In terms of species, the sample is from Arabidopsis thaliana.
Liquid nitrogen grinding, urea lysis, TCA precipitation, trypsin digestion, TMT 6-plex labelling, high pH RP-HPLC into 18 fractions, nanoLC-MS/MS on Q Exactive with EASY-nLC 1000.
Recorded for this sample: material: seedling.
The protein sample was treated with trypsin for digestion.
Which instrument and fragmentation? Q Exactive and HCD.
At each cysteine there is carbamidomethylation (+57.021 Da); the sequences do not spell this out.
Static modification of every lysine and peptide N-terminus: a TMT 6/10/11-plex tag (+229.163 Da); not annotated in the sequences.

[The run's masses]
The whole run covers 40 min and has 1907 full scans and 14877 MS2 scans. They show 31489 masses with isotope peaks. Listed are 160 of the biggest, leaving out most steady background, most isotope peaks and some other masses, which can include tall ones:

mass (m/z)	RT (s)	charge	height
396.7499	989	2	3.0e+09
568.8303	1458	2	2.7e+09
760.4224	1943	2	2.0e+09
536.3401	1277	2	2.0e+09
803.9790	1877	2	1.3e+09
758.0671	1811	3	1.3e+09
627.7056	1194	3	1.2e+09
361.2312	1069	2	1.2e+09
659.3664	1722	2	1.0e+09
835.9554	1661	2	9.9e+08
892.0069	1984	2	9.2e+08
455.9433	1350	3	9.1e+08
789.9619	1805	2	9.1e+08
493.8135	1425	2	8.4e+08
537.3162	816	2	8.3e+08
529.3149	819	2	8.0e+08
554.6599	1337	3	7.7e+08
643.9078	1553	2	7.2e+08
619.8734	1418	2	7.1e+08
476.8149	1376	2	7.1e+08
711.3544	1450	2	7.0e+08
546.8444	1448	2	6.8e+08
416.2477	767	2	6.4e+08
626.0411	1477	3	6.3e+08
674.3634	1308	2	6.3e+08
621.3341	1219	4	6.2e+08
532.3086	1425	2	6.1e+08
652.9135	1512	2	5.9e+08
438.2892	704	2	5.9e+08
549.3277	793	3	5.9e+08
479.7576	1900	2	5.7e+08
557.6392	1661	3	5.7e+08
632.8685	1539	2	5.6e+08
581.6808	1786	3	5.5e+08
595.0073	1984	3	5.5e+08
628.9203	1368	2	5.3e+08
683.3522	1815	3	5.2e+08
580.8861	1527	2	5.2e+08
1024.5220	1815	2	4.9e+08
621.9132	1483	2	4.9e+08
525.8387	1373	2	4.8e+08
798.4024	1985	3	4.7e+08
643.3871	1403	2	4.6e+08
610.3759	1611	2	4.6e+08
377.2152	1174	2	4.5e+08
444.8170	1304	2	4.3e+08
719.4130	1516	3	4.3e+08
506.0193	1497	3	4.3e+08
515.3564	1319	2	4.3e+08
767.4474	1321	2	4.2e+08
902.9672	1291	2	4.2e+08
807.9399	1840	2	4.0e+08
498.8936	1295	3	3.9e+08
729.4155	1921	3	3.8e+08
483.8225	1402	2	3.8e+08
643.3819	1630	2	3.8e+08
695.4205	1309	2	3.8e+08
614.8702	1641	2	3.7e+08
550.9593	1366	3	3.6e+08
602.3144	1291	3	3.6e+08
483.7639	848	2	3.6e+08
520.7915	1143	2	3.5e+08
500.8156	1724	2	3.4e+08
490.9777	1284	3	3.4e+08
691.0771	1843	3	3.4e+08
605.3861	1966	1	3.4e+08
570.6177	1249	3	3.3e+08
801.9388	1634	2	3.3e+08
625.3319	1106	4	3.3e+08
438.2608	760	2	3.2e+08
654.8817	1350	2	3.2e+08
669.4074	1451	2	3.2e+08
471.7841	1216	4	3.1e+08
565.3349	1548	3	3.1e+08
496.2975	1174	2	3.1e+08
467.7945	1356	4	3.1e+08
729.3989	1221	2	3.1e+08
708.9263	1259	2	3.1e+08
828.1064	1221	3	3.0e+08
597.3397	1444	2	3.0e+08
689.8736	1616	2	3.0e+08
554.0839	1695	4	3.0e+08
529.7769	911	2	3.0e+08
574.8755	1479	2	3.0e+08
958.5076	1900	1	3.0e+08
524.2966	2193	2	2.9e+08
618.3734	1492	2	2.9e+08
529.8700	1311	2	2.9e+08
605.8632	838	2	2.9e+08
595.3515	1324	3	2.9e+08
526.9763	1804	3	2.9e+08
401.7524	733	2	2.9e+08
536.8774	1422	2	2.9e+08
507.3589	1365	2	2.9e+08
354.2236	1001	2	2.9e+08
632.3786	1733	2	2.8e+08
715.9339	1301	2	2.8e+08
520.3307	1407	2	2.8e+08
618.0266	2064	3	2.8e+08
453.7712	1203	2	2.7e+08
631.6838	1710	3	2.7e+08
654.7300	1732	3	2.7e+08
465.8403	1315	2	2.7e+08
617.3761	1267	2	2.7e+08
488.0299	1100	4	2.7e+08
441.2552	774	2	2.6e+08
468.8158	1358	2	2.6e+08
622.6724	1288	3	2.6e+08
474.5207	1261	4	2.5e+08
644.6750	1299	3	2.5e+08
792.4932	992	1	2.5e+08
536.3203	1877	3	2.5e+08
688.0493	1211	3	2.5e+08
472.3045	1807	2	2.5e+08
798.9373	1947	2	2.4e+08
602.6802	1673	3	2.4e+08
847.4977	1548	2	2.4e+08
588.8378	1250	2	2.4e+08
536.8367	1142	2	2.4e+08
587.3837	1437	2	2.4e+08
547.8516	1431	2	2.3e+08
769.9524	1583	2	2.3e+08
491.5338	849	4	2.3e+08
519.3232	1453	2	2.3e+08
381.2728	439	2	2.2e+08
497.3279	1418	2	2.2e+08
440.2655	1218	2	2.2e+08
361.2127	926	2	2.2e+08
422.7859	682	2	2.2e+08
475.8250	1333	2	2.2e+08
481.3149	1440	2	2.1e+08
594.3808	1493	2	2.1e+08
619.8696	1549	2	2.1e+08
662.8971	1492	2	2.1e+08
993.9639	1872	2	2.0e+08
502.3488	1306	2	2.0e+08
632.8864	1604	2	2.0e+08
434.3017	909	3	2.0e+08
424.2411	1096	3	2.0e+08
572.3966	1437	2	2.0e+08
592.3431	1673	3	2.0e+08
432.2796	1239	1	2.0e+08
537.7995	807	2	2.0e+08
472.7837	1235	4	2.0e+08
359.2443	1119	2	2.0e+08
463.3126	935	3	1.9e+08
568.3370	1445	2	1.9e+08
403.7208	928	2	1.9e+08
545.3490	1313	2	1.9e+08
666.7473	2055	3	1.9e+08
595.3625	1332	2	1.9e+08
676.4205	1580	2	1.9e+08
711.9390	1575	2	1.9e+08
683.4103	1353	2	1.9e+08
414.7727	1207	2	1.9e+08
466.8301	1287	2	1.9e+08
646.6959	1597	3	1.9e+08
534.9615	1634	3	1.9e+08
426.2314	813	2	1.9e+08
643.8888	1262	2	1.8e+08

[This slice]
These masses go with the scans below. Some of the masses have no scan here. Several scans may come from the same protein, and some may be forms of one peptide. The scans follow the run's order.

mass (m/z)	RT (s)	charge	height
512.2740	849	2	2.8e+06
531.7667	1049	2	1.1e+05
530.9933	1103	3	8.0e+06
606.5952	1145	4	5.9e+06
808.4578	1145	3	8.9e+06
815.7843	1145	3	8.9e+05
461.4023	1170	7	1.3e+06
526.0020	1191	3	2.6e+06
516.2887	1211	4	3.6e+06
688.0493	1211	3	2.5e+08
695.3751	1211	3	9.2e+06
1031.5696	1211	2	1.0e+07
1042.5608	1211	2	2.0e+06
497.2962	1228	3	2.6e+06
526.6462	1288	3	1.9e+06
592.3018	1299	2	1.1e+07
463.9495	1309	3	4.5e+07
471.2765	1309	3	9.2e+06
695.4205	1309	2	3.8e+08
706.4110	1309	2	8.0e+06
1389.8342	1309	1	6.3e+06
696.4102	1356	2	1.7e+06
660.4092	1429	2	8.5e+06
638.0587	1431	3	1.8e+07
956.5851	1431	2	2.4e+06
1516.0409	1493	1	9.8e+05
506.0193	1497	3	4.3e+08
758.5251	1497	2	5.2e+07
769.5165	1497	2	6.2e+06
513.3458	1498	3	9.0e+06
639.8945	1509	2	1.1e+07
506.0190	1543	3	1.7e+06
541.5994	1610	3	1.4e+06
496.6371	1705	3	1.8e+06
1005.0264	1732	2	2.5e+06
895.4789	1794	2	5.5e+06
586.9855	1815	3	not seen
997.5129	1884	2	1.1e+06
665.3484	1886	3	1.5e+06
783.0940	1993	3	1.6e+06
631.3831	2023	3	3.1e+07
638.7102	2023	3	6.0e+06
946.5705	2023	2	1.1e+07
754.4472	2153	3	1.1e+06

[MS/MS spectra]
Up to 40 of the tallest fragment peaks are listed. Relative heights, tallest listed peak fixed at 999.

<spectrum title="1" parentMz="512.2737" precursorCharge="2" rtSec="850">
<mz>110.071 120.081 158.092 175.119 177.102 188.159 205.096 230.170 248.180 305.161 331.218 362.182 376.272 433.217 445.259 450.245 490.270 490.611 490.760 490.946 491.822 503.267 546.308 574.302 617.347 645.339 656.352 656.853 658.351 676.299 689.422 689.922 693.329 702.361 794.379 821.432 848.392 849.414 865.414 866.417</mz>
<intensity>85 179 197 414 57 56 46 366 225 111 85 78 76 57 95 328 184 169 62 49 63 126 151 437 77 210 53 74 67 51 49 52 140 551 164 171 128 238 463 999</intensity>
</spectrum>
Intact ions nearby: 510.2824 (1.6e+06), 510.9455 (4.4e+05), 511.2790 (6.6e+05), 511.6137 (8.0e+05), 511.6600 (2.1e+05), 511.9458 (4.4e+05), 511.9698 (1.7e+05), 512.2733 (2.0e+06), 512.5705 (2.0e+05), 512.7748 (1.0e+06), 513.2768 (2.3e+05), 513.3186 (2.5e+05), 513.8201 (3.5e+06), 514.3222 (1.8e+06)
Annotated peaks: 175.119 y1, 450.245 y4, 693.329 y6, 331.218 b1, 445.259 b2, 574.302 b3, 645.339 b4, 702.361 b5, 158.092 y1-17, 305.161 y2-17, 362.182 y3-17, 433.217 y4-17, 676.299 y6-17, 546.308 a3, 617.347 a4, 503.267 parent-18^2+, 177.102 internal GF-28, 205.096 internal GF, 120.081 imm. F, 230.170 whole tag
Sequence: TNEAGFR
Posterior probability: 99%
Alternative assignments: none

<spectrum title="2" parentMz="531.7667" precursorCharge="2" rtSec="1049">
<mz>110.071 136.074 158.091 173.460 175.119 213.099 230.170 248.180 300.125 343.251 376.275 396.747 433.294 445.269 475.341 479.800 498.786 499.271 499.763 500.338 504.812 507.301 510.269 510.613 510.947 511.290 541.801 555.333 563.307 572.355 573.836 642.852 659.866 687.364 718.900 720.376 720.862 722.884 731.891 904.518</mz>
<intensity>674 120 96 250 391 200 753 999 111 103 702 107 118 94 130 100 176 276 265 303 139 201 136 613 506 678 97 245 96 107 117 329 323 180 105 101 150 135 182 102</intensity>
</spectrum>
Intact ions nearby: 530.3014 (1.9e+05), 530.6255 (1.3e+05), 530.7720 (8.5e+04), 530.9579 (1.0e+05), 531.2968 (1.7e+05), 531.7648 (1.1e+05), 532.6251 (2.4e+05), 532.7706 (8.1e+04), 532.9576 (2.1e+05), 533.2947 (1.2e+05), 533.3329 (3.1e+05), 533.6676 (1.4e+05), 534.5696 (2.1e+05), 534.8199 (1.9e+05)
Annotated peaks: none made
Sequence: unknown

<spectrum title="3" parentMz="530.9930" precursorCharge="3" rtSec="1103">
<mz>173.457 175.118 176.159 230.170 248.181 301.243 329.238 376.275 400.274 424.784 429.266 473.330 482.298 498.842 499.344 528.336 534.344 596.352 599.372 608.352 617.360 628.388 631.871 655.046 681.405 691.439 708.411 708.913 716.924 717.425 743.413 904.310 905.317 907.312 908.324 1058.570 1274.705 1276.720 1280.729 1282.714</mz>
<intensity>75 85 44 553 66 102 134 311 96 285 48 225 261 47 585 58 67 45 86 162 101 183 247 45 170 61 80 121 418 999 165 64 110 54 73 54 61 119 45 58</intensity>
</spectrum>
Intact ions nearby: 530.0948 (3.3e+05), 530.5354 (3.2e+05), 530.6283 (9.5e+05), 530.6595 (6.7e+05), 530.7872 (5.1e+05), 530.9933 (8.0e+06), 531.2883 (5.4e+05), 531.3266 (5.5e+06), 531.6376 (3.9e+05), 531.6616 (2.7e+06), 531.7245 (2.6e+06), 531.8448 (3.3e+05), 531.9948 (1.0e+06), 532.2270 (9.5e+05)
Annotated peaks: 376.275 y1, 424.784 y3^2+, 482.298 y4^2+, 596.352 y6^2+, 631.871 y7^2+, 329.238 b1, 400.274 b2, 628.388 b4, 743.413 b5, 608.352 b7^2+, 301.243 a1, 230.170 whole tag
Sequence: VAIDDKDK
Posterior probability: 99%
Alternative assignments: none

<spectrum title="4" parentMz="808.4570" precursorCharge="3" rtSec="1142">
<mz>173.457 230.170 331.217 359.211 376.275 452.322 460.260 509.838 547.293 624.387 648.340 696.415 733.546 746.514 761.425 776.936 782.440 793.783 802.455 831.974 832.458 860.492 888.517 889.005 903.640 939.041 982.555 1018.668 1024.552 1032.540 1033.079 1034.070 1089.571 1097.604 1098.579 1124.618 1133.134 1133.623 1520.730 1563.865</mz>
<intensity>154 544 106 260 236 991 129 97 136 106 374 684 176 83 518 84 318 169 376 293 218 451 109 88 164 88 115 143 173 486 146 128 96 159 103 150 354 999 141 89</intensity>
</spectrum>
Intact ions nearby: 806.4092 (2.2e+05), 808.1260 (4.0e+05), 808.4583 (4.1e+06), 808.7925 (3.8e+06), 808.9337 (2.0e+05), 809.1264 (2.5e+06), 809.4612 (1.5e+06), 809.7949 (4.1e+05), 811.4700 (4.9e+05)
Annotated peaks: 376.275 y1, 903.640 y4, 452.322 y4^2+, 1018.668 y5, 509.838 y5^2+, 624.387 y7^2+, 696.415 y9^2+, 1563.865 y11, 782.440 y11^2+, 831.974 y12^2+, 888.517 y13^2+, 939.041 y14^2+, 982.555 y15^2+, 1033.079 y16^2+, 359.211 b1, 460.260 b2, 547.293 b3, 648.340 b4, 761.425 b5, 860.492 b6, 1032.540 b8, 1089.571 b9, 1520.730 b13, 1024.552 b16^2+, 331.217 a1, 802.455 parent-18^3+, 230.170 whole tag
Sequence: ETSTIVGDGSTQDAVKK
Posterior probability: 99%
Alternative assignments: none

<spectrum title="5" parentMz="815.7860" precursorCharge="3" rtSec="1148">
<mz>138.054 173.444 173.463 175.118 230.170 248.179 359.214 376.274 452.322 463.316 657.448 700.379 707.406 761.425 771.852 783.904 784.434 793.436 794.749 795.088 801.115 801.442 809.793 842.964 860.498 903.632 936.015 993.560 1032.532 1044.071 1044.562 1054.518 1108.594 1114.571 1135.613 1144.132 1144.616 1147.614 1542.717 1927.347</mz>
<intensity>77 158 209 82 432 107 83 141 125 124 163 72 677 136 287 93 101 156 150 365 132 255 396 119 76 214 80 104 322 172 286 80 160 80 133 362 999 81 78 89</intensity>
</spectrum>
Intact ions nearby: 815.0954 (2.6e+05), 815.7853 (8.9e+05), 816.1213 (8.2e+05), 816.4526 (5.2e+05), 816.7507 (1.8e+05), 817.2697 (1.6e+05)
Annotated peaks: 376.274 y1, 903.632 y4, 452.322 y4^2+, 707.406 y9^2+, 793.436 y11^2+, 842.964 y12^2+, 993.560 y15^2+, 1044.071 y16^2+, 359.214 b1, 761.425 b5, 860.498 b6, 1032.532 b8, 1542.717 b13, 784.434 y11-18^2+, 809.793 parent-18^3+, 230.170 whole tag
Sequence: ETSTIVGDGSTQDAVKK with a sodium ion in place of a proton (+21.982 Da) (unlocalised)
Posterior probability: 40%
Alternative assignments: none

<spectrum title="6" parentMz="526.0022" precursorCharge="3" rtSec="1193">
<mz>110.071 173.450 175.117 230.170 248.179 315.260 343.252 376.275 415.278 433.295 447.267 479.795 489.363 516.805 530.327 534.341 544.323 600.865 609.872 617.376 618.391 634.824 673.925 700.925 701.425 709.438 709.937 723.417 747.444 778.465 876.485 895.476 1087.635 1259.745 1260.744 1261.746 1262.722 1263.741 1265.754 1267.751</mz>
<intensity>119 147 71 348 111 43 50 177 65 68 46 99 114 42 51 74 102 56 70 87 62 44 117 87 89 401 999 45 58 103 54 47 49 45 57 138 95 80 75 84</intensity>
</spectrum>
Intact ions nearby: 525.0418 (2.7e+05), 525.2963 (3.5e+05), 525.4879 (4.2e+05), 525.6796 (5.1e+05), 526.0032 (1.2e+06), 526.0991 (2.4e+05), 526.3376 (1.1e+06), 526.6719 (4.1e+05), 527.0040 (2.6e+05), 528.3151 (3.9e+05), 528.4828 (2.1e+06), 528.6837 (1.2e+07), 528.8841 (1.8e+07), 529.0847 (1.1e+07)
Annotated peaks: 376.275 y1, 489.363 y2, 747.444 y4, 876.485 y5, 617.376 y6^2+, 343.252 b1, 415.278 b3^2+, 479.795 b4^2+, 1087.635 b5, 544.323 b5^2+, 600.865 b6^2+, 315.260 a1, 230.170 whole tag
Sequence: LKEEELK
Posterior probability: 90%
Alternative assignments: none

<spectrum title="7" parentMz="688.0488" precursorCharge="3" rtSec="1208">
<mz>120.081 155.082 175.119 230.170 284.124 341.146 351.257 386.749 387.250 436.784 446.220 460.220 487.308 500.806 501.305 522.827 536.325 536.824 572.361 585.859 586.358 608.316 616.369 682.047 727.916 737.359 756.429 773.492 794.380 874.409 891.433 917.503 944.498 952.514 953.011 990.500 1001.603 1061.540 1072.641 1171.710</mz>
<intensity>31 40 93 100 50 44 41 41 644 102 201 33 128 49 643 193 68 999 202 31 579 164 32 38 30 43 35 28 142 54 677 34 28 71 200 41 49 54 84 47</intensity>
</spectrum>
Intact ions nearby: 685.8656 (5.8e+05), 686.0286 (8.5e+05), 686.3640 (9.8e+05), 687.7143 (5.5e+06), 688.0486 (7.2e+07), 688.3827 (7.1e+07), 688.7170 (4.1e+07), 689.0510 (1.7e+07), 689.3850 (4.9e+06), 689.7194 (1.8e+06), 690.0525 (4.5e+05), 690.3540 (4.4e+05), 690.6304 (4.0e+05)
Annotated peaks: 175.119 y1, 608.316 y5, 737.359 y6, 794.380 y7, 891.433 y8, 446.220 y8^2+, 990.500 y9, 1061.540 y10, 773.492 b3, 387.250 b3^2+, 436.784 b4^2+, 1001.603 b5, 501.305 b5^2+, 1072.641 b6, 536.824 b6^2+, 1171.710 b7, 586.358 b7^2+, 727.916 b10^2+, 756.429 b11^2+, 874.409 y8-17, 682.047 parent-18^3+, 155.082 internal PG, 284.124 internal PGE, 341.146 internal PGEG, 572.361 internal KDV, 120.081 imm. F, 230.170 whole tag
Sequence: AKDVEAVPGEGFQTR
Posterior probability: 99%
Alternative assignments: none

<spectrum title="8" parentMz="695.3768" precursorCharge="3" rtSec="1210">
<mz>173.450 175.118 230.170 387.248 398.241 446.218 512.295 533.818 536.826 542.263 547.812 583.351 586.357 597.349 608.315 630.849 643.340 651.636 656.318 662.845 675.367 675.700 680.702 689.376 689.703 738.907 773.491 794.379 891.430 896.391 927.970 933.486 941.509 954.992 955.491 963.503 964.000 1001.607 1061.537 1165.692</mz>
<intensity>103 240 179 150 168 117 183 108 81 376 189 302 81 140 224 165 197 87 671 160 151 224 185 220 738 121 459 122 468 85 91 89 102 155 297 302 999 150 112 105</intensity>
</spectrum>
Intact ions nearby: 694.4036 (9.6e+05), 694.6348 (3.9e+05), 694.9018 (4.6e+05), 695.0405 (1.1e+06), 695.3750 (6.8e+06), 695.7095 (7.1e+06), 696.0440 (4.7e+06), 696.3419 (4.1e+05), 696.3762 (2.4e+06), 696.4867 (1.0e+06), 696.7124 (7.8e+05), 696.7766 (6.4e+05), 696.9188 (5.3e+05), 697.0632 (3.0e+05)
Compared with scan 7, this peptide measures about 21.98 Da heavier. Shared peaks include that scan's b3, b3^2+, y1, y5, y7, y8, y8^2+ and y10. Shifted by that mass, divided by the ion's charge: that scan's b5^2+ to 512.295, b6^2+ to 547.812, b7^2+ to 597.349, b10^2+ to 738.907.
Annotated peaks: 175.118 y1, 608.315 y5, 794.379 y7, 891.430 y8, 446.218 y8^2+, 1061.537 y10, 656.318 y12^2+, 773.491 b3, 387.248 b3^2+, 512.295 b5^2+, 547.812 b6^2+, 597.349 b7^2+, 738.907 b10^2+, 689.376 parent-18^3+, 689.703 parent-17^3+, 230.170 whole tag
Sequence: AKDVEAVPGEGFQTR with a sodium ion in place of a proton (+21.982 Da); the site is not settled
Posterior probability: 90%
Alternative assignments: none

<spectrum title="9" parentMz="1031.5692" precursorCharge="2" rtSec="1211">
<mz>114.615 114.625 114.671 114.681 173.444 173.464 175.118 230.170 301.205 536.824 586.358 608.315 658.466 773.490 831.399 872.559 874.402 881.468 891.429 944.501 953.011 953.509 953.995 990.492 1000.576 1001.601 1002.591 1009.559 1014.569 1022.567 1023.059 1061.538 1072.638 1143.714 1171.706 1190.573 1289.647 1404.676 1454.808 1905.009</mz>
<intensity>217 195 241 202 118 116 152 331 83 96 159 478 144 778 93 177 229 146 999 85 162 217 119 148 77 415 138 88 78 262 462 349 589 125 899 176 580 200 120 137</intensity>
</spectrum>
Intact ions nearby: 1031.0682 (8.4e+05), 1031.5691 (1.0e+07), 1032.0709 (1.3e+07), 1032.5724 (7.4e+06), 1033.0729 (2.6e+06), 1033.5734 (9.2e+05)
Same neutral mass as scan 7, at another charge and at about the same time. The peaks in common include scan 7's b6, b7, b7^2+, y1, y5, y8, y9 and y10.
Annotated peaks: 175.118 y1, 608.315 y5, 891.429 y8, 990.492 y9, 1061.538 y10, 1190.573 y11, 1289.647 y12, 1404.676 y13, 881.468 y14^2+, 301.205 b1, 658.466 b2, 773.490 b3, 872.559 b4, 1001.601 b5, 1072.638 b6, 1171.706 b7, 586.358 b7^2+, 1454.808 b10, 944.501 b14^2+, 874.402 y8-17, 1143.714 a7, 1022.567 parent-18^2+, 1023.059 parent-17^2+, 230.170 whole tag
Sequence: AKDVEAVPGEGFQTR
Posterior probability: 99%
Alternative assignments: none

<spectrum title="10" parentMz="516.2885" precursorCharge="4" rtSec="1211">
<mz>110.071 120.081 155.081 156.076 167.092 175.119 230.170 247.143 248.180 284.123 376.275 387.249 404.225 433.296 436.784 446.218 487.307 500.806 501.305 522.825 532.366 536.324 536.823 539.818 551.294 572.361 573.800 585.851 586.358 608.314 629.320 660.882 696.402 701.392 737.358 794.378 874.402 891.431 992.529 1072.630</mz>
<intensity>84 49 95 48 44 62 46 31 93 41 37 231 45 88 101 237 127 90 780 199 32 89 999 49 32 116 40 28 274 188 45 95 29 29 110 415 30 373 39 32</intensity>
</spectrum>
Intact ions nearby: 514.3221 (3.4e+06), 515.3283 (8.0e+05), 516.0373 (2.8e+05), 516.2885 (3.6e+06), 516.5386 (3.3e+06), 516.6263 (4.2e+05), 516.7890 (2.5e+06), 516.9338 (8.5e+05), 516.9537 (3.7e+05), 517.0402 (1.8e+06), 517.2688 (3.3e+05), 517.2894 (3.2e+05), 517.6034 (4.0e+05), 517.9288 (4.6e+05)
Same neutral mass as scan 7, at another charge and at about the same time. The peaks in common include that scan's b6^2+, b7^2+, y1, y5, y6, y7, y8 and y8^2+.
Annotated peaks: 175.119 y1, 404.225 y3, 551.294 y4, 608.314 y5, 737.358 y6, 794.378 y7, 891.431 y8, 446.218 y8^2+, 387.249 b3^2+, 436.784 b4^2+, 501.305 b5^2+, 1072.630 b6, 536.823 b6^2+, 586.358 b7^2+, 874.402 y8-17, 155.081 internal PG, 284.123 internal PGE, 572.361 internal KDV, 120.081 imm. F, 230.170 whole tag
Sequence: AKDVEAVPGEGFQTR
Posterior probability: 99%
Alternative assignments: none

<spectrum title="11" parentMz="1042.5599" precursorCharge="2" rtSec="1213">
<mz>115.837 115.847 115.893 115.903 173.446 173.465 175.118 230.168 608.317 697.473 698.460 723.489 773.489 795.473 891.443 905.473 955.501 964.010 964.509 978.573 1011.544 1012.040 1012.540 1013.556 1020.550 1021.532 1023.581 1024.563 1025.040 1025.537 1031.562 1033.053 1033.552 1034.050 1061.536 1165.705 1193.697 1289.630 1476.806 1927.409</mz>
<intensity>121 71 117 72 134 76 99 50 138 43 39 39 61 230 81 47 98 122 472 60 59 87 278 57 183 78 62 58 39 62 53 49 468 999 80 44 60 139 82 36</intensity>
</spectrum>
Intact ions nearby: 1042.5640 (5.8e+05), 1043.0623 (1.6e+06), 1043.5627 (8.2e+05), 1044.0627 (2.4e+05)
Annotated peaks: 175.118 y1, 608.317 y5, 891.443 y8, 1061.536 y10, 1289.630 y12, 795.473 b3, 1023.581 b5, 1193.697 b7, 1476.806 b10, 955.501 b14^2+, 1033.552 parent-18^2+, 1034.050 parent-17^2+, 230.168 whole tag
Sequence: AKDVEAVPGEGFQTR with a sodium ion in place of a proton (+21.982 Da); the site is not settled
Posterior probability: 40%
Alternative assignments: none

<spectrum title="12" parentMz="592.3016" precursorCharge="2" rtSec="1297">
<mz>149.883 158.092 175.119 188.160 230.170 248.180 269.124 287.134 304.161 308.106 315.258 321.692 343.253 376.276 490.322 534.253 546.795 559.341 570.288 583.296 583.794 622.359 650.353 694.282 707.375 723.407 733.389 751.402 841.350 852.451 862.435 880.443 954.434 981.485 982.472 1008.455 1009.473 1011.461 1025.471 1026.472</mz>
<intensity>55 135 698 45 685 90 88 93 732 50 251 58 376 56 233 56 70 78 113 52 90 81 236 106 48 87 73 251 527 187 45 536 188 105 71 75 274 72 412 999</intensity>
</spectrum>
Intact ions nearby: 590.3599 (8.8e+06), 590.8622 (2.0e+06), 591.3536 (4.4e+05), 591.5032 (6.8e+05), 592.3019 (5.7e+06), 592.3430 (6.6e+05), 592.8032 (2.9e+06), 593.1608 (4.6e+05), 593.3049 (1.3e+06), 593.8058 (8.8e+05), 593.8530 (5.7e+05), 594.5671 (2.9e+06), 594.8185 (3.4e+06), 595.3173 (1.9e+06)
Annotated peaks: 175.119 y1, 304.161 y2, 534.253 y4, 694.282 y5, 841.350 y6, 343.253 b1, 490.322 b2, 650.353 b3, 751.402 b4, 880.443 b5, 158.092 y1-17, 287.134 y2-17, 733.389 b4-18, 862.435 b5-18, 315.258 a1, 622.359 a3, 723.407 a4, 852.451 a5, 583.296 parent-18^2+, 583.794 parent-17^2+, 308.106 internal FC, 230.170 whole tag
Sequence: IFCTEER
Posterior probability: 99%
Alternative assignments: none

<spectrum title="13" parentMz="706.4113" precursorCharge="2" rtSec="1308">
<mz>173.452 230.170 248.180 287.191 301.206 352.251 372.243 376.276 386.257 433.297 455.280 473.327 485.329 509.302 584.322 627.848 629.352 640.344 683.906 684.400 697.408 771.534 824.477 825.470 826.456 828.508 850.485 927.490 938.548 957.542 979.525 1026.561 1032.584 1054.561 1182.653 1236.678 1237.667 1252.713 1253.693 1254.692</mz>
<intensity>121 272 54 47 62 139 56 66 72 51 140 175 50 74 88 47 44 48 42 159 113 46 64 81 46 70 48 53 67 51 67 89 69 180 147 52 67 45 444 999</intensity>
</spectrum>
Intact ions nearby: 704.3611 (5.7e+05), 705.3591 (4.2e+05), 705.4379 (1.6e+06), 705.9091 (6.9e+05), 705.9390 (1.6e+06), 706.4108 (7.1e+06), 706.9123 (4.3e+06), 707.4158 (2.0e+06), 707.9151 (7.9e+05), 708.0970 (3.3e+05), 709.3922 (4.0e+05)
Annotated peaks: 376.276 y1, 433.297 y2, 584.322 y3, 826.456 y5, 927.490 y6, 1026.561 y7, 287.191 b1, 386.257 b2, 485.329 b3, 828.508 b6, 979.525 b7, 697.408 parent-18^2+, 230.170 whole tag
Sequence: GVVTLEEGK, carrying a sodium ion in place of a proton (+21.982 Da) at an undetermined site
Posterior probability: 90%
Alternative assignments: none

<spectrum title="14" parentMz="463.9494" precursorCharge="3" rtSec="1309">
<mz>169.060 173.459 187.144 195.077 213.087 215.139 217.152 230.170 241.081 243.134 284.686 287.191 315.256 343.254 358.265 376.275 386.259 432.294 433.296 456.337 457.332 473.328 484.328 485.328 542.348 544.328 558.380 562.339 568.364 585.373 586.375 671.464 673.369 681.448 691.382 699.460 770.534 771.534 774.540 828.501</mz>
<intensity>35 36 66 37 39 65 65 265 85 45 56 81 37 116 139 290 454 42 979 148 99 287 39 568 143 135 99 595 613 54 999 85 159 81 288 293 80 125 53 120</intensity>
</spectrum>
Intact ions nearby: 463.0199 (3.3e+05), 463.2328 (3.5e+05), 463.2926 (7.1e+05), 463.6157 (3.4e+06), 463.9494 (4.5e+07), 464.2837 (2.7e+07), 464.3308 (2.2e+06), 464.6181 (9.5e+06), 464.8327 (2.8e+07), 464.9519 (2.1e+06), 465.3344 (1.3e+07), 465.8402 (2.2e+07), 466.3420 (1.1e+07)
Relative to scan 13, the neutral mass is about 21.98 Da lighter. The peaks in common include scan 13's b1, b2, b3, b6, y1 and y2. Shifted by that mass: that scan's y3 to 562.339.
Annotated peaks: 376.275 y1, 433.296 y2, 217.152 y2^2+, 562.339 y3, 691.382 y4, 287.191 b1, 386.259 b2, 485.328 b3, 586.375 b4, 699.460 b5, 828.501 b6, 544.328 y3-18, 673.369 y4-18, 568.364 b4-18, 681.448 b5-18, 358.265 a2, 457.332 a3, 558.380 a4, 671.464 a5, 187.144 internal TL-28, 215.139 internal TL, 243.134 internal LE, 230.170 whole tag
Sequence: GVVTLEEGK
Posterior probability: 99%
Alternative assignments: none

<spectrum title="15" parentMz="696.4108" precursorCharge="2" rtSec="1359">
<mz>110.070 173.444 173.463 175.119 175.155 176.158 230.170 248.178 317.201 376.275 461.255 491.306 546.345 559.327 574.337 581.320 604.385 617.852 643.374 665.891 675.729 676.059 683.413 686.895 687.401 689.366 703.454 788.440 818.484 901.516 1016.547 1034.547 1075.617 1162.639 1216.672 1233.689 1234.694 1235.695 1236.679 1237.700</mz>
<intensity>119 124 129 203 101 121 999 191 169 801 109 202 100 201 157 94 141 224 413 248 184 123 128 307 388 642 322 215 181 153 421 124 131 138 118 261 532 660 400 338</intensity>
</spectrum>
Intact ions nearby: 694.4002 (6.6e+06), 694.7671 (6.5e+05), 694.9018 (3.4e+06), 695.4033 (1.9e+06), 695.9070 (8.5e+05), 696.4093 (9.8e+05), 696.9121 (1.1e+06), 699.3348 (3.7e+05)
Annotated peaks: 376.275 y1, 491.306 y2, 604.385 y3, 703.454 y4, 818.484 y5, 1075.617 y8, 317.201 b1, 461.255 b3, 574.337 b4, 689.366 b5, 788.440 b6, 901.516 b7, 1016.547 b8, 546.345 a4, 687.401 parent-18^2+, 230.170 whole tag
Sequence: SSGIDVIDK
Posterior probability: 99%
Alternative assignments: none

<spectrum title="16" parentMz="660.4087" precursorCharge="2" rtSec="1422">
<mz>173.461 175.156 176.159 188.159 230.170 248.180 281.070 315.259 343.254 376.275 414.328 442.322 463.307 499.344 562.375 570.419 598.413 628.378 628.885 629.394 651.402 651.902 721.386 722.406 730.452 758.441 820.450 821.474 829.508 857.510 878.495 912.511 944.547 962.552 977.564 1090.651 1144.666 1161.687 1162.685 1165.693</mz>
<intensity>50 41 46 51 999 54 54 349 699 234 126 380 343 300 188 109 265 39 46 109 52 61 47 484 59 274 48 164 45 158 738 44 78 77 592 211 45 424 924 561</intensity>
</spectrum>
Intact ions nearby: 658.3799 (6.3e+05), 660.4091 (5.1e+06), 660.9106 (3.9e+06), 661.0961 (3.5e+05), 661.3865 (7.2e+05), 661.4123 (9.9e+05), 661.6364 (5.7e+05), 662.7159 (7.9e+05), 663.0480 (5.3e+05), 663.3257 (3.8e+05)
Annotated peaks: 376.275 y1, 463.307 y2, 562.375 y3, 722.406 y4, 821.474 y5, 878.495 y6, 977.564 y7, 343.254 b1, 442.322 b2, 499.344 b3, 598.413 b4, 758.441 b5, 857.510 b6, 944.547 b7, 315.259 a1, 414.328 a2, 570.419 a4, 730.452 a5, 651.402 parent-18^2+, 230.170 whole tag, 651.902 parent-18^2+ 13C
Sequence: LVGVCVSK
Posterior probability: 99%
Alternative assignments: none

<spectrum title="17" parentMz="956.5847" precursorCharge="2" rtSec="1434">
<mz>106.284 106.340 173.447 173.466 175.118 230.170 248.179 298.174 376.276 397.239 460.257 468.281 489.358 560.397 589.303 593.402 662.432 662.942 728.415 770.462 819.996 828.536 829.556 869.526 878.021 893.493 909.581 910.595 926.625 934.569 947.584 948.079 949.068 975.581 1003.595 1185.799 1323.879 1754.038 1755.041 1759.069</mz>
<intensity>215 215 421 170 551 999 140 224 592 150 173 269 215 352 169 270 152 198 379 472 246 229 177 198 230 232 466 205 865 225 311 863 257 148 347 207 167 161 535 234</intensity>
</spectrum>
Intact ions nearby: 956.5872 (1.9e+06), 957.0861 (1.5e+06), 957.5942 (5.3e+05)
Annotated peaks: 175.118 y1, 909.581 y8, 1323.879 y10, 662.432 y10^2+, 460.257 b2, 589.303 b3, 1003.595 b5, 770.462 b10^2+, 819.996 b11^2+, 869.526 b12^2+, 975.581 a5, 947.584 parent-18^2+, 948.079 parent-17^2+, 230.170 whole tag
Sequence: TEEGKPLVLNVVR
Posterior probability: 99%
Alternative assignments: none

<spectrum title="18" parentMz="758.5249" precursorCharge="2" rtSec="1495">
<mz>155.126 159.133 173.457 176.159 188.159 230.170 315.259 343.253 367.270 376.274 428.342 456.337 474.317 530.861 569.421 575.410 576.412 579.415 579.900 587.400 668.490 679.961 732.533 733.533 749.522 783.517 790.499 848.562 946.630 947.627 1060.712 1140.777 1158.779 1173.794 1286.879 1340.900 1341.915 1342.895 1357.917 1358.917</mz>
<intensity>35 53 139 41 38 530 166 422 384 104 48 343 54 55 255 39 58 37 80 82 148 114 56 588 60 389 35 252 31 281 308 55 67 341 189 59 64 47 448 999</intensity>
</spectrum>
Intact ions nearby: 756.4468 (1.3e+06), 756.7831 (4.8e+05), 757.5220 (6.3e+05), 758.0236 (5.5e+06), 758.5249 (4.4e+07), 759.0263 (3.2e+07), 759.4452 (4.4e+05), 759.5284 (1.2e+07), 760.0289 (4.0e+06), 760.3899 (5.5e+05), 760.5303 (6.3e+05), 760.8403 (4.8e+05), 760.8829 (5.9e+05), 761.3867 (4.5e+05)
Annotated peaks: 376.274 y1, 733.533 y2, 848.562 y3, 947.627 y4, 474.317 y4^2+, 1060.712 y5, 530.861 y5^2+, 1173.794 y6, 587.400 y6^2+, 343.253 b1, 456.337 b2, 569.421 b3, 668.490 b4, 783.517 b5, 1140.777 b6, 315.259 a1, 428.342 a2, 749.522 parent-18^2+, 230.170 whole tag
Sequence: LLLVDKK
Posterior probability: 99%
Alternative assignments: none

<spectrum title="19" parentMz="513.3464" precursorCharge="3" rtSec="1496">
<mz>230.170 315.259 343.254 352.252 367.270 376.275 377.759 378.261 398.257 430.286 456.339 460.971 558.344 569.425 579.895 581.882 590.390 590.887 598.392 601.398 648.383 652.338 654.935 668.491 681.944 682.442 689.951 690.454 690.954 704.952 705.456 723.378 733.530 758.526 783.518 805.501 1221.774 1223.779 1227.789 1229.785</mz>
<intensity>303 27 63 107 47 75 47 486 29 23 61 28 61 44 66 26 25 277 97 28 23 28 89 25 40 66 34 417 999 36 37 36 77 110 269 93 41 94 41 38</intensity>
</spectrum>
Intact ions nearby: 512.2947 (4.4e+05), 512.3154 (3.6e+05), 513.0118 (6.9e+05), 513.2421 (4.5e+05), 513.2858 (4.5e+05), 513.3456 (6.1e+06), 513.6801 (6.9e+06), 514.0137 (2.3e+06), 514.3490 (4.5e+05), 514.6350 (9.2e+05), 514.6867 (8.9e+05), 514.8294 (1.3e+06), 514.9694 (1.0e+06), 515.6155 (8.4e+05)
Annotated peaks: 376.275 y1, 733.530 y2, 367.270 y2^2+, 598.392 y6^2+, 343.254 b1, 456.339 b2, 569.425 b3, 668.491 b4, 805.501 b5, 581.882 b6^2+, 315.259 a1, 230.170 whole tag
Sequence: LLLVDKK + a sodium ion in place of a proton (+21.982 Da) (site open)
Posterior probability: 40%
Alternative assignments: none

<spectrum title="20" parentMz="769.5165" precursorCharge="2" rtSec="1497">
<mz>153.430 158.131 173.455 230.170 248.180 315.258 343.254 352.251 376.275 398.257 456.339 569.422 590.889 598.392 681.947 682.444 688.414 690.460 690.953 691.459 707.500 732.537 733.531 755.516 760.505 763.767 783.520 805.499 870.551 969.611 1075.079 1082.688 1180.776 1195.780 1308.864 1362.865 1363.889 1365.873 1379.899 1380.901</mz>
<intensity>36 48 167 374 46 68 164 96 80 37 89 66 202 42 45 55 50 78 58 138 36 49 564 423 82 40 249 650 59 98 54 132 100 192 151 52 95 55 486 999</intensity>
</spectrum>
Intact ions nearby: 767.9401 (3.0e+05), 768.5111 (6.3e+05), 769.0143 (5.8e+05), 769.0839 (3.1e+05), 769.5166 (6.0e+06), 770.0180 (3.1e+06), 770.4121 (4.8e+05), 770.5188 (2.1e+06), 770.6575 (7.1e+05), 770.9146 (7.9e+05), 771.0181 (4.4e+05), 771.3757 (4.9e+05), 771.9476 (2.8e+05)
Relative to scan 18, the neutral mass is about 21.98 Da heavier. Recurring here: that scan's b1, b2, b3, y1 and y2. Shifted by that mass, divided by the ion's charge: scan 18's b5 to 805.499, y4 to 969.611, y5 to 1082.688, y6 to 1195.780, y6^2+ to 598.392.
Annotated peaks: 376.275 y1, 733.531 y2, 969.611 y4, 1082.688 y5, 1195.780 y6, 598.392 y6^2+, 343.254 b1, 456.339 b2, 569.422 b3, 805.499 b5, 315.258 a1, 760.505 parent-18^2+, 230.170 whole tag
Sequence: LLLVDKK with a sodium ion in place of a proton (+21.982 Da) (unlocalised)
Posterior probability: 90%
Alternative assignments: none

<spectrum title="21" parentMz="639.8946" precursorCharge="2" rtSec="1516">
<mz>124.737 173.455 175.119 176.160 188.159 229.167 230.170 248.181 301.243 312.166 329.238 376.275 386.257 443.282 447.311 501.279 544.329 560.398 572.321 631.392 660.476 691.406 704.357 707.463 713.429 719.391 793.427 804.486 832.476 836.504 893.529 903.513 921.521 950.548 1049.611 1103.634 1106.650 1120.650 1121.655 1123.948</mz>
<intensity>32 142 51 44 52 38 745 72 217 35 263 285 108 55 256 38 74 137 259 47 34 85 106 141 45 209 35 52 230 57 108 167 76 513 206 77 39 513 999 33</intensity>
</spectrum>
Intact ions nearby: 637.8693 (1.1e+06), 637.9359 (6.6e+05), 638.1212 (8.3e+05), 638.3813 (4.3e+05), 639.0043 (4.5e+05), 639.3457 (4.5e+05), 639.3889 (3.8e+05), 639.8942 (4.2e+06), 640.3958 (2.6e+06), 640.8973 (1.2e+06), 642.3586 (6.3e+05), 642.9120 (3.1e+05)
Annotated peaks: 376.275 y1, 447.311 y2, 560.398 y3, 707.463 y4, 836.504 y5, 893.529 y6, 950.548 y7, 329.238 b1, 386.257 b2, 443.282 b3, 572.321 b4, 719.391 b5, 832.476 b6, 903.513 b7, 301.243 a1, 544.329 a4, 230.170 whole tag
Sequence: VGGEFLAK
Posterior probability: 99%
Alternative assignments: none

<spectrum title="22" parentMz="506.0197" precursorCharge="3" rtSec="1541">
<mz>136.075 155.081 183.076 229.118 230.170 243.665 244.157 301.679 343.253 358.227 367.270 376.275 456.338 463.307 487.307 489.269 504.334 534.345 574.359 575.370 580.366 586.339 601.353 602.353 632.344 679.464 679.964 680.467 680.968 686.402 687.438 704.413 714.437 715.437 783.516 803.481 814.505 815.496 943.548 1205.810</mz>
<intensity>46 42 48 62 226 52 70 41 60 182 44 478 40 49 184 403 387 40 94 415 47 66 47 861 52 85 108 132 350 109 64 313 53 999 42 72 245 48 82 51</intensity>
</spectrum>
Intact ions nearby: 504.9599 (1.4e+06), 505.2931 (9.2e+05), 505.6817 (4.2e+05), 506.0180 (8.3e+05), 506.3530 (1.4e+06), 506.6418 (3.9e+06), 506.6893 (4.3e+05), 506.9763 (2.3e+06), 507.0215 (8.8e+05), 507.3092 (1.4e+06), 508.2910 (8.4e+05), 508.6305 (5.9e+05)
Same neutral mass as scan 18, in a different charge state. The peaks in common include that scan's b1, b2, b5 and y1.
Annotated peaks: 376.275 y1, 367.270 y2^2+, 343.253 b1, 456.338 b2, 783.516 b5, 230.170 whole tag
Sequence: LLLVDKK
Posterior probability: 90%
Alternative assignments: none
Probably co-isolated: QMLLVEAQK, 3+, precursor 506.64. Ions: 489.269 b2, 504.334 y2, 575.370 y3, 602.353 b3, 704.413 y4, 715.437 b4, 803.481 y5, 814.505 b5, 943.548 b6

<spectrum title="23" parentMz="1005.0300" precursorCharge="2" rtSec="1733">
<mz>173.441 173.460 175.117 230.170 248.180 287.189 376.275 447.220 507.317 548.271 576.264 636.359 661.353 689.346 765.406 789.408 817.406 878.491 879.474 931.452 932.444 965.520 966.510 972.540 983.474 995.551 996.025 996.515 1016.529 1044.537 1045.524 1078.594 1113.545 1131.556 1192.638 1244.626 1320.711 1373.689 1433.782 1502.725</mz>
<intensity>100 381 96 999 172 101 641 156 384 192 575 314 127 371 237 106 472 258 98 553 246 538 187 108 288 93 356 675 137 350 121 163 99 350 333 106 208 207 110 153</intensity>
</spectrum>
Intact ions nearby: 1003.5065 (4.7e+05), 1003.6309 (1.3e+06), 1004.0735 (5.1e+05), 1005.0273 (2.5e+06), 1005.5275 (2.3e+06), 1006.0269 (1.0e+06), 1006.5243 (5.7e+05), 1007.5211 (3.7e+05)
Annotated peaks: 376.275 y1, 507.317 y2, 636.359 y3, 765.406 y4, 878.491 y5, 965.520 y6, 1078.594 y7, 1192.638 y8, 1320.711 y9, 1433.782 y10, 287.189 b1, 447.220 b2, 576.264 b3, 689.346 b4, 817.406 b5, 931.452 b6, 1044.537 b7, 1131.556 b8, 1244.626 b9, 1373.689 b10, 1502.725 b11, 1113.545 b8-18, 548.271 a3, 661.353 a4, 789.408 a5, 996.025 parent-18^2+, 996.515 parent-17^2+, 230.170 whole tag
Sequence: GCELQNLSLEEMK
Posterior probability: 99%
Alternative assignments: none

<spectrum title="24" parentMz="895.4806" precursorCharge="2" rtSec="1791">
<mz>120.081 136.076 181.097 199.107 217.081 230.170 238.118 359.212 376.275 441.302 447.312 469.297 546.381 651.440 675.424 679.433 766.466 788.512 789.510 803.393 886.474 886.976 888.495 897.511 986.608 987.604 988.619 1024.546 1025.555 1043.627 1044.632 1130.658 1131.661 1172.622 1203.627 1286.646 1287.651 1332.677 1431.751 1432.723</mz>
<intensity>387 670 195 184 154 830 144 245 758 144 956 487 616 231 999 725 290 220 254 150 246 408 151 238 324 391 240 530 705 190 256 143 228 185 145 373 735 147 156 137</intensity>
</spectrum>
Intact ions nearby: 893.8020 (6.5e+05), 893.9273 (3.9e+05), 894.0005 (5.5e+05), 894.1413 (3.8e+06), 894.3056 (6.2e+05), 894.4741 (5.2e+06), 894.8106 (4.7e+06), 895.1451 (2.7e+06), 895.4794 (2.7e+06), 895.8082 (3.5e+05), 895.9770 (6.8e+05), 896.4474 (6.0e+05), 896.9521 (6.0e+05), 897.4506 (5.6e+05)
Annotated peaks: 888.495 y8, 1203.627 y11, 1332.677 y12, 1431.751 y13, 359.212 b1, 803.393 b5, 886.474 parent-18^2+, 886.976 parent-17^2+, 230.170 whole tag
Sequence: EVEESVSQILGQSR
Posterior probability: 90%
Alternative assignments: none

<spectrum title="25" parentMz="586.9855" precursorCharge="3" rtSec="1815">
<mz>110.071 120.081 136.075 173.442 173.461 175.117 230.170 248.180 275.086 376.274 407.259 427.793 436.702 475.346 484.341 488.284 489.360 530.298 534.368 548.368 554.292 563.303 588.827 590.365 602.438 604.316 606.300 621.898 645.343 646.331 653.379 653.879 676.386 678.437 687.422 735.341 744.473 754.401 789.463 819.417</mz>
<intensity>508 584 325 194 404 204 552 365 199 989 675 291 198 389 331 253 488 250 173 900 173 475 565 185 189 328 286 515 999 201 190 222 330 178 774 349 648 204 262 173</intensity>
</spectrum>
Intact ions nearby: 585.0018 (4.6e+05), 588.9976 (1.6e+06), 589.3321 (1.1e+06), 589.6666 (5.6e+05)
Annotated peaks: none made
Sequence: no reliable match

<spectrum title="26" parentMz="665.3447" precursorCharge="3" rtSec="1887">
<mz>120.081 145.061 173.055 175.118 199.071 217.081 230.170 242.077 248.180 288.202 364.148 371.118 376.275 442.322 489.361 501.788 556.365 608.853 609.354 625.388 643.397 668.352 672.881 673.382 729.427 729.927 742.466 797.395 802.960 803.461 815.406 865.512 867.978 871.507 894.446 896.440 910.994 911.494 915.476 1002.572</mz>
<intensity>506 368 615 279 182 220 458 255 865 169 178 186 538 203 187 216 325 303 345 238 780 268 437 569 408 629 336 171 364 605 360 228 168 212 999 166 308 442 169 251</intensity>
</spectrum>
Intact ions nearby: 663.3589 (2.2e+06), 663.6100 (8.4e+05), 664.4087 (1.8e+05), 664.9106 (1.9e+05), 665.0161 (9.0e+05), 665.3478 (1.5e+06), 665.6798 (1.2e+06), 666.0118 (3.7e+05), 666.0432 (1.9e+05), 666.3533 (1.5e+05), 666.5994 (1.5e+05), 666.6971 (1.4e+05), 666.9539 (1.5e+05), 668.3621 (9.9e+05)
Annotated peaks: 175.118 y1, 668.352 y5, 797.395 y6, 894.446 y7, 442.322 b2, 556.365 b3, 643.397 b4, 742.466 b5, 871.507 b6, 625.388 b4-18, 120.081 imm. F, 230.170 whole tag
Sequence: LVNSVENDPEQFFAR
Posterior probability: 99%
Alternative assignments: none

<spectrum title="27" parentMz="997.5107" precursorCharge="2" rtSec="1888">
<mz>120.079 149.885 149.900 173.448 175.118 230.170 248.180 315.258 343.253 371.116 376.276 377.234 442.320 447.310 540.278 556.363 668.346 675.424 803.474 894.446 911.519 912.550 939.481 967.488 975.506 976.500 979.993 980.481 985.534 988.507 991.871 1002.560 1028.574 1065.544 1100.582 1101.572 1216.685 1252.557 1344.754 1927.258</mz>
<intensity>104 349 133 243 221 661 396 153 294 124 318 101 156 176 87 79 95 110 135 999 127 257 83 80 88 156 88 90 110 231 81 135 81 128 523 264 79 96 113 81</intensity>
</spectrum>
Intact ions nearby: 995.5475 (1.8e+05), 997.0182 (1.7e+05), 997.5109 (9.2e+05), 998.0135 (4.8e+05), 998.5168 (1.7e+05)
The same neutral mass as scan 26, in a different charge state and at about the same time. Recurring here: that scan's b2, b3, y1, y5 and y7.
Annotated peaks: 175.118 y1, 668.346 y5, 894.446 y7, 1252.557 y10, 343.253 b1, 442.320 b2, 556.363 b3, 985.534 b7, 1100.582 b8, 315.258 a1, 988.507 parent-18^2+, 120.079 imm. F, 230.170 whole tag
Sequence: LVNSVENDPEQFFAR
Posterior probability: 99%
Alternative assignments: none

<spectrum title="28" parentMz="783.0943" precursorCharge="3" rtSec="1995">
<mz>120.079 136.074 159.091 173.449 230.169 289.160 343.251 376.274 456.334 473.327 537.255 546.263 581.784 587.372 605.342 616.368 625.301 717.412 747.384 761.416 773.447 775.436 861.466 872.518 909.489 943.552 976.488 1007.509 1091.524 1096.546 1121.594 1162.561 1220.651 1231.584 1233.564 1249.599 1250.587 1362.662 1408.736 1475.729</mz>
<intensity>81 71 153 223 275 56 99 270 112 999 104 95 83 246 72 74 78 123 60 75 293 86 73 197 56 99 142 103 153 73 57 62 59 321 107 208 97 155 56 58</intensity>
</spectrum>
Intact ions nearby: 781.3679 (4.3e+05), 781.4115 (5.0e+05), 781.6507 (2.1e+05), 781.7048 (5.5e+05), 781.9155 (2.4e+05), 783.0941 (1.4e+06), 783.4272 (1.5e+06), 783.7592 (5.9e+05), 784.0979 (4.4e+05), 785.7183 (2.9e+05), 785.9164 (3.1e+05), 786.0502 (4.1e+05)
Annotated peaks: 376.274 y1, 473.327 y2, 587.372 y3, 773.447 y4, 872.518 y5, 343.251 b1, 456.334 b2, 616.368 b3, 717.412 b4, 861.466 b6, 976.488 b7, 1091.524 b8, 1162.561 b9, 1249.599 b10, 1362.662 b11, 1231.584 b10-18, 159.091 imm. W, 230.169 whole tag
Sequence: LICTGSDDASLIVWNPK
Posterior probability: 99%
Alternative assignments: none

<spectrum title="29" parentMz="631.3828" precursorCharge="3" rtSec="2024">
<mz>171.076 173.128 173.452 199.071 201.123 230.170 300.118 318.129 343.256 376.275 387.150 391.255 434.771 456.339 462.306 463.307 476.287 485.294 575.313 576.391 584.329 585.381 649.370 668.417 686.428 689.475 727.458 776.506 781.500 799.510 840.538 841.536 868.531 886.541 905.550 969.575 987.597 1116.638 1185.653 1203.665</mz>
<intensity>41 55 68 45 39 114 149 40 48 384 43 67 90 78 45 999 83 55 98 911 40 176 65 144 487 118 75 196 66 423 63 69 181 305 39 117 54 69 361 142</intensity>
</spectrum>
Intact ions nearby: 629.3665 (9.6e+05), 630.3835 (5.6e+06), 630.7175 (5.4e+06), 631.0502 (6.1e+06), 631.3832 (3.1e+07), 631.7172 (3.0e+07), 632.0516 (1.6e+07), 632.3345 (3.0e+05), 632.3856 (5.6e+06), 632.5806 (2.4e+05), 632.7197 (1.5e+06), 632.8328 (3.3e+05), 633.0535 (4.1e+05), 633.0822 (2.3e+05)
Annotated peaks: 376.275 y1, 463.307 y2, 576.391 y3, 689.475 y4, 776.506 y5, 905.550 y6, 343.256 b1, 456.339 b2, 585.381 b3, 686.428 b4, 799.510 b5, 886.541 b6, 987.597 b7, 1116.638 b8, 1203.665 b9, 668.417 b4-18, 781.500 b5-18, 868.531 b6-18, 969.575 b7-18, 1185.653 b9-18, 173.128 internal LS-28, 201.123 internal LS, 300.118 internal STE-18, 318.129 internal STE, 230.170 whole tag
Sequence: LIETLSTESILSK
Posterior probability: 99%
Alternative assignments: none

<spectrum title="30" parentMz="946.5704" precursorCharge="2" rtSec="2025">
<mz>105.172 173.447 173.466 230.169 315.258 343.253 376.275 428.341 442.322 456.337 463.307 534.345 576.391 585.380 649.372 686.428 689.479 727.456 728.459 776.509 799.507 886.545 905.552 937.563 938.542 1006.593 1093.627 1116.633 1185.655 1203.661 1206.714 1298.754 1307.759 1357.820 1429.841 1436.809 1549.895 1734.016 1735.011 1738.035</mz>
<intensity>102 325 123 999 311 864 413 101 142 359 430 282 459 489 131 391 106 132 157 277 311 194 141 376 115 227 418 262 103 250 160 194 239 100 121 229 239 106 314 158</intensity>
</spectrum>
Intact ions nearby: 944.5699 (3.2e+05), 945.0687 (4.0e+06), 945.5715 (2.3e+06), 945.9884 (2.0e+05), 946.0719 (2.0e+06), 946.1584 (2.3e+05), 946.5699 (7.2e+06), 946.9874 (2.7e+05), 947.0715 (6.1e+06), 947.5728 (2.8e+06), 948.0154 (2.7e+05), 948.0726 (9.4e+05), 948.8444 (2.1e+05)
The same neutral mass as scan 29, at another charge and at about the same time. The peaks in common include scan 29's b8, b9, y1, y2, y3, y4, y5 and y6.
Annotated peaks: 376.275 y1, 463.307 y2, 576.391 y3, 689.479 y4, 776.509 y5, 905.552 y6, 1006.593 y7, 1093.627 y8, 1206.714 y9, 1307.759 y10, 1436.809 y11, 1549.895 y12, 343.253 b1, 456.337 b2, 585.380 b3, 686.428 b4, 799.507 b5, 886.545 b6, 1116.633 b8, 1203.661 b9, 1429.841 b11, 1185.655 b9-18, 315.258 a1, 428.341 a2, 937.563 parent-18^2+, 230.169 whole tag
Sequence: LIETLSTESILSK
Posterior probability: 99%
Alternative assignments: none

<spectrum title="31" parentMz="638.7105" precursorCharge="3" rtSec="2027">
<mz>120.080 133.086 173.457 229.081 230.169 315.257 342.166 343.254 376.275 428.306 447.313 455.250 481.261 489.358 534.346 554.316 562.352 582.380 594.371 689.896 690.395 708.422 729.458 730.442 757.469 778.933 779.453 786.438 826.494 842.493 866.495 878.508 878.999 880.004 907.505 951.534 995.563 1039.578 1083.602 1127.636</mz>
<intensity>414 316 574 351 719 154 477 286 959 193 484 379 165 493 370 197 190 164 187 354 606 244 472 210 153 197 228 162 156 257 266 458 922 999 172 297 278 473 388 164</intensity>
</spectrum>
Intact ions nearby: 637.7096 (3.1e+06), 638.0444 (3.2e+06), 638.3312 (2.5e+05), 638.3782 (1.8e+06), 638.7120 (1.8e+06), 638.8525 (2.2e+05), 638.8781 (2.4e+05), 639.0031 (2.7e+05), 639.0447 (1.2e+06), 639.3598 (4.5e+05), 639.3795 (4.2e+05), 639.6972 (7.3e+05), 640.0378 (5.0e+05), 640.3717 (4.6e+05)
Annotated peaks: none made
Sequence: no reliable match

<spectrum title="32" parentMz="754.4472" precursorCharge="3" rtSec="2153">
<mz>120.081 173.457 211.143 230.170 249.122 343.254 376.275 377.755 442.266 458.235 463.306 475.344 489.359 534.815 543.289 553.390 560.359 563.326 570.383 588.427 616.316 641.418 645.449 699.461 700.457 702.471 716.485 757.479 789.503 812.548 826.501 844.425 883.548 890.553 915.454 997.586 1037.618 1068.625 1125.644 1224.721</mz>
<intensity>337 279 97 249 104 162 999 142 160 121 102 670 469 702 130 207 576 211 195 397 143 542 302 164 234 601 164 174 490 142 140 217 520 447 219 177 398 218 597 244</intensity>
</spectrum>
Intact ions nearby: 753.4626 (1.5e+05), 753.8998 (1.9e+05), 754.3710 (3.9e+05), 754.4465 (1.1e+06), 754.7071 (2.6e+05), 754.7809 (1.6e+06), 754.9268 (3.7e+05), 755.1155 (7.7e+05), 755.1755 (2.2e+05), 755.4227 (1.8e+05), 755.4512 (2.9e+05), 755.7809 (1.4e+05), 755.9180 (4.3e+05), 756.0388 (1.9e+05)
Annotated peaks: 376.275 y1, 475.344 y2, 588.427 y3, 645.449 y4, 702.471 y5, 789.503 y6, 890.553 y7, 1037.618 y8, 570.383 b3, 641.418 b4, 883.548 b6, 997.586 b7, 1068.625 b8, 1125.644 b9, 1224.721 b10, 249.122 internal FT, 120.081 imm. F, 230.170 whole tag
Sequence: VLQALENAGVFTSGGLVK
Posterior probability: 98%
Alternative assignments: none

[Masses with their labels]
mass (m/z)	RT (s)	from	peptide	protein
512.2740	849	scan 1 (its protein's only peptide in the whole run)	TNEAGFR	SL1 (rests on one peptide)
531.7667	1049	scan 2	unlabelled	-
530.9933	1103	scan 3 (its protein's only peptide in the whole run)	VAIDDKDK	CYP37 (rests on one peptide)
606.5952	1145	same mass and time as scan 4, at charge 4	ETSTIVGDGSTQDAVKK	CPN60B1
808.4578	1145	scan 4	ETSTIVGDGSTQDAVKK	CPN60B1
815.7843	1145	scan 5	ETSTIVGDGSTQDAVKK + a sodium ion in place of a proton (+21.982 Da) (site open) (only a guess)	CPN60B1, if the peptide is right
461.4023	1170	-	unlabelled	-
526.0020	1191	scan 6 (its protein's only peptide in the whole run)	LKEEELK	CPK19 (rests on one peptide)
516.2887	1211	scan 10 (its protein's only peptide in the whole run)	AKDVEAVPGEGFQTR	PIP2-1 (rests on one peptide)
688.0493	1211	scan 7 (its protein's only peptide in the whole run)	AKDVEAVPGEGFQTR	PIP2-1 (rests on one peptide)
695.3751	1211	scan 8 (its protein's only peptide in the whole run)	AKDVEAVPGEGFQTR with a sodium ion in place of a proton (+21.982 Da) (unlocalised)	PIP2-1 (rests on one peptide)
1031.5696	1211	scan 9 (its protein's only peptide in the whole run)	AKDVEAVPGEGFQTR	PIP2-1 (rests on one peptide)
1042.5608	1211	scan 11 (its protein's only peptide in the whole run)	AKDVEAVPGEGFQTR, carrying a sodium ion in place of a proton (+21.982 Da) at an undetermined site (only a guess)	PIP2-1, if the peptide is right (rests on one peptide)
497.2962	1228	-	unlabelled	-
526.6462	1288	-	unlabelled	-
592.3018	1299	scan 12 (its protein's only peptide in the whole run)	IFCTEER	APG3 (rests on one peptide)
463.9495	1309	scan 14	GVVTLEEGK	CPN60B1 (or a close relative)
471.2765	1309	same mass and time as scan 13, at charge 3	GVVTLEEGK plus a sodium ion in place of a proton (+21.982 Da), site not determined	CPN60B1 (or a close relative)
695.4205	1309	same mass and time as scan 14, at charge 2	GVVTLEEGK	CPN60B1 (or a close relative)
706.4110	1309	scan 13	GVVTLEEGK + a sodium ion in place of a proton (+21.982 Da) (site open)	CPN60B1 (or a close relative)
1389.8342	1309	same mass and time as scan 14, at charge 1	GVVTLEEGK	CPN60B1 (or a close relative)
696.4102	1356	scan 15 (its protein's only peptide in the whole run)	SSGIDVIDK	TIM50 (rests on one peptide)
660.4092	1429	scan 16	LVGVCVSK	At5g10920
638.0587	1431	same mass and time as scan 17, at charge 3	TEEGKPLVLNVVR	ASP3
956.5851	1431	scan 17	TEEGKPLVLNVVR	ASP3
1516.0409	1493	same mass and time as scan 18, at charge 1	LLLVDKK	CPN60B1 (or a close relative)
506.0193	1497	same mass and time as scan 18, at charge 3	LLLVDKK	CPN60B1 (or a close relative)
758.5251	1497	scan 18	LLLVDKK	CPN60B1 (or a close relative)
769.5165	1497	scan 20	LLLVDKK, carrying a sodium ion in place of a proton (+21.982 Da) at an undetermined site	CPN60B1 (or a close relative)
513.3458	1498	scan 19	LLLVDKK, carrying a sodium ion in place of a proton (+21.982 Da) at an undetermined site (only a guess)	CPN60B1 (or a close relative), if the peptide is right
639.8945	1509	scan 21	VGGEFLAK	ASP3
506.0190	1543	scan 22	LLLVDKK	CPN60B1 (or a close relative)
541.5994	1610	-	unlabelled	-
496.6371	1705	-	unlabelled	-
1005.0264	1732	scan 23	GCELQNLSLEEMK	At5g10920
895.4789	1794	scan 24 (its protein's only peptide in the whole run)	EVEESVSQILGQSR	ALEU (rests on one peptide)
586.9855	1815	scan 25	unlabelled	-
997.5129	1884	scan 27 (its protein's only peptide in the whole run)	LVNSVENDPEQFFAR	ABCG32 (rests on one peptide)
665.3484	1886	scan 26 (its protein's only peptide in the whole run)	LVNSVENDPEQFFAR	ABCG32 (rests on one peptide)
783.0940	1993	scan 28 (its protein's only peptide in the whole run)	LICTGSDDASLIVWNPK	Leucine-rich repeat and WD repeat-containing protein 1 (A0A7G2E253) (rests on one peptide)
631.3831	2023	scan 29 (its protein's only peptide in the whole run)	LIETLSTESILSK	WPP1 (or a close relative) (rests on one peptide)
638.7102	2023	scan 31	unlabelled	-
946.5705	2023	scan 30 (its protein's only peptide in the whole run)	LIETLSTESILSK	WPP1 (or a close relative) (rests on one peptide)
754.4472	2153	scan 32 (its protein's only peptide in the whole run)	VLQALENAGVFTSGGLVK	PEX22 (rests on one peptide)

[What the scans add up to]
- Scans 4, 13, 14, 18, 20 and 22: 3 peptides of Chaperonin 60 subunit beta 1, chloroplastic (CPN60B1, P21240). These scans cover residues 227-235, 274-280 and 382-398 of its 600 residues. 2 of the peptides could also come from a close relative. Scans 5 and 19 may belong here too.
- Scans 16 and 23: 2 peptides of Argininosuccinate lyase, chloroplastic (At5g10920, Q9LEU8). These scans cover residues 447-467 of its 517 residues.
- Scans 17 and 21: 2 peptides of Aspartate aminotransferase 3, chloroplastic (ASP3, P46644). These scans cover residues 85-97 and 157-164 of its 449 residues.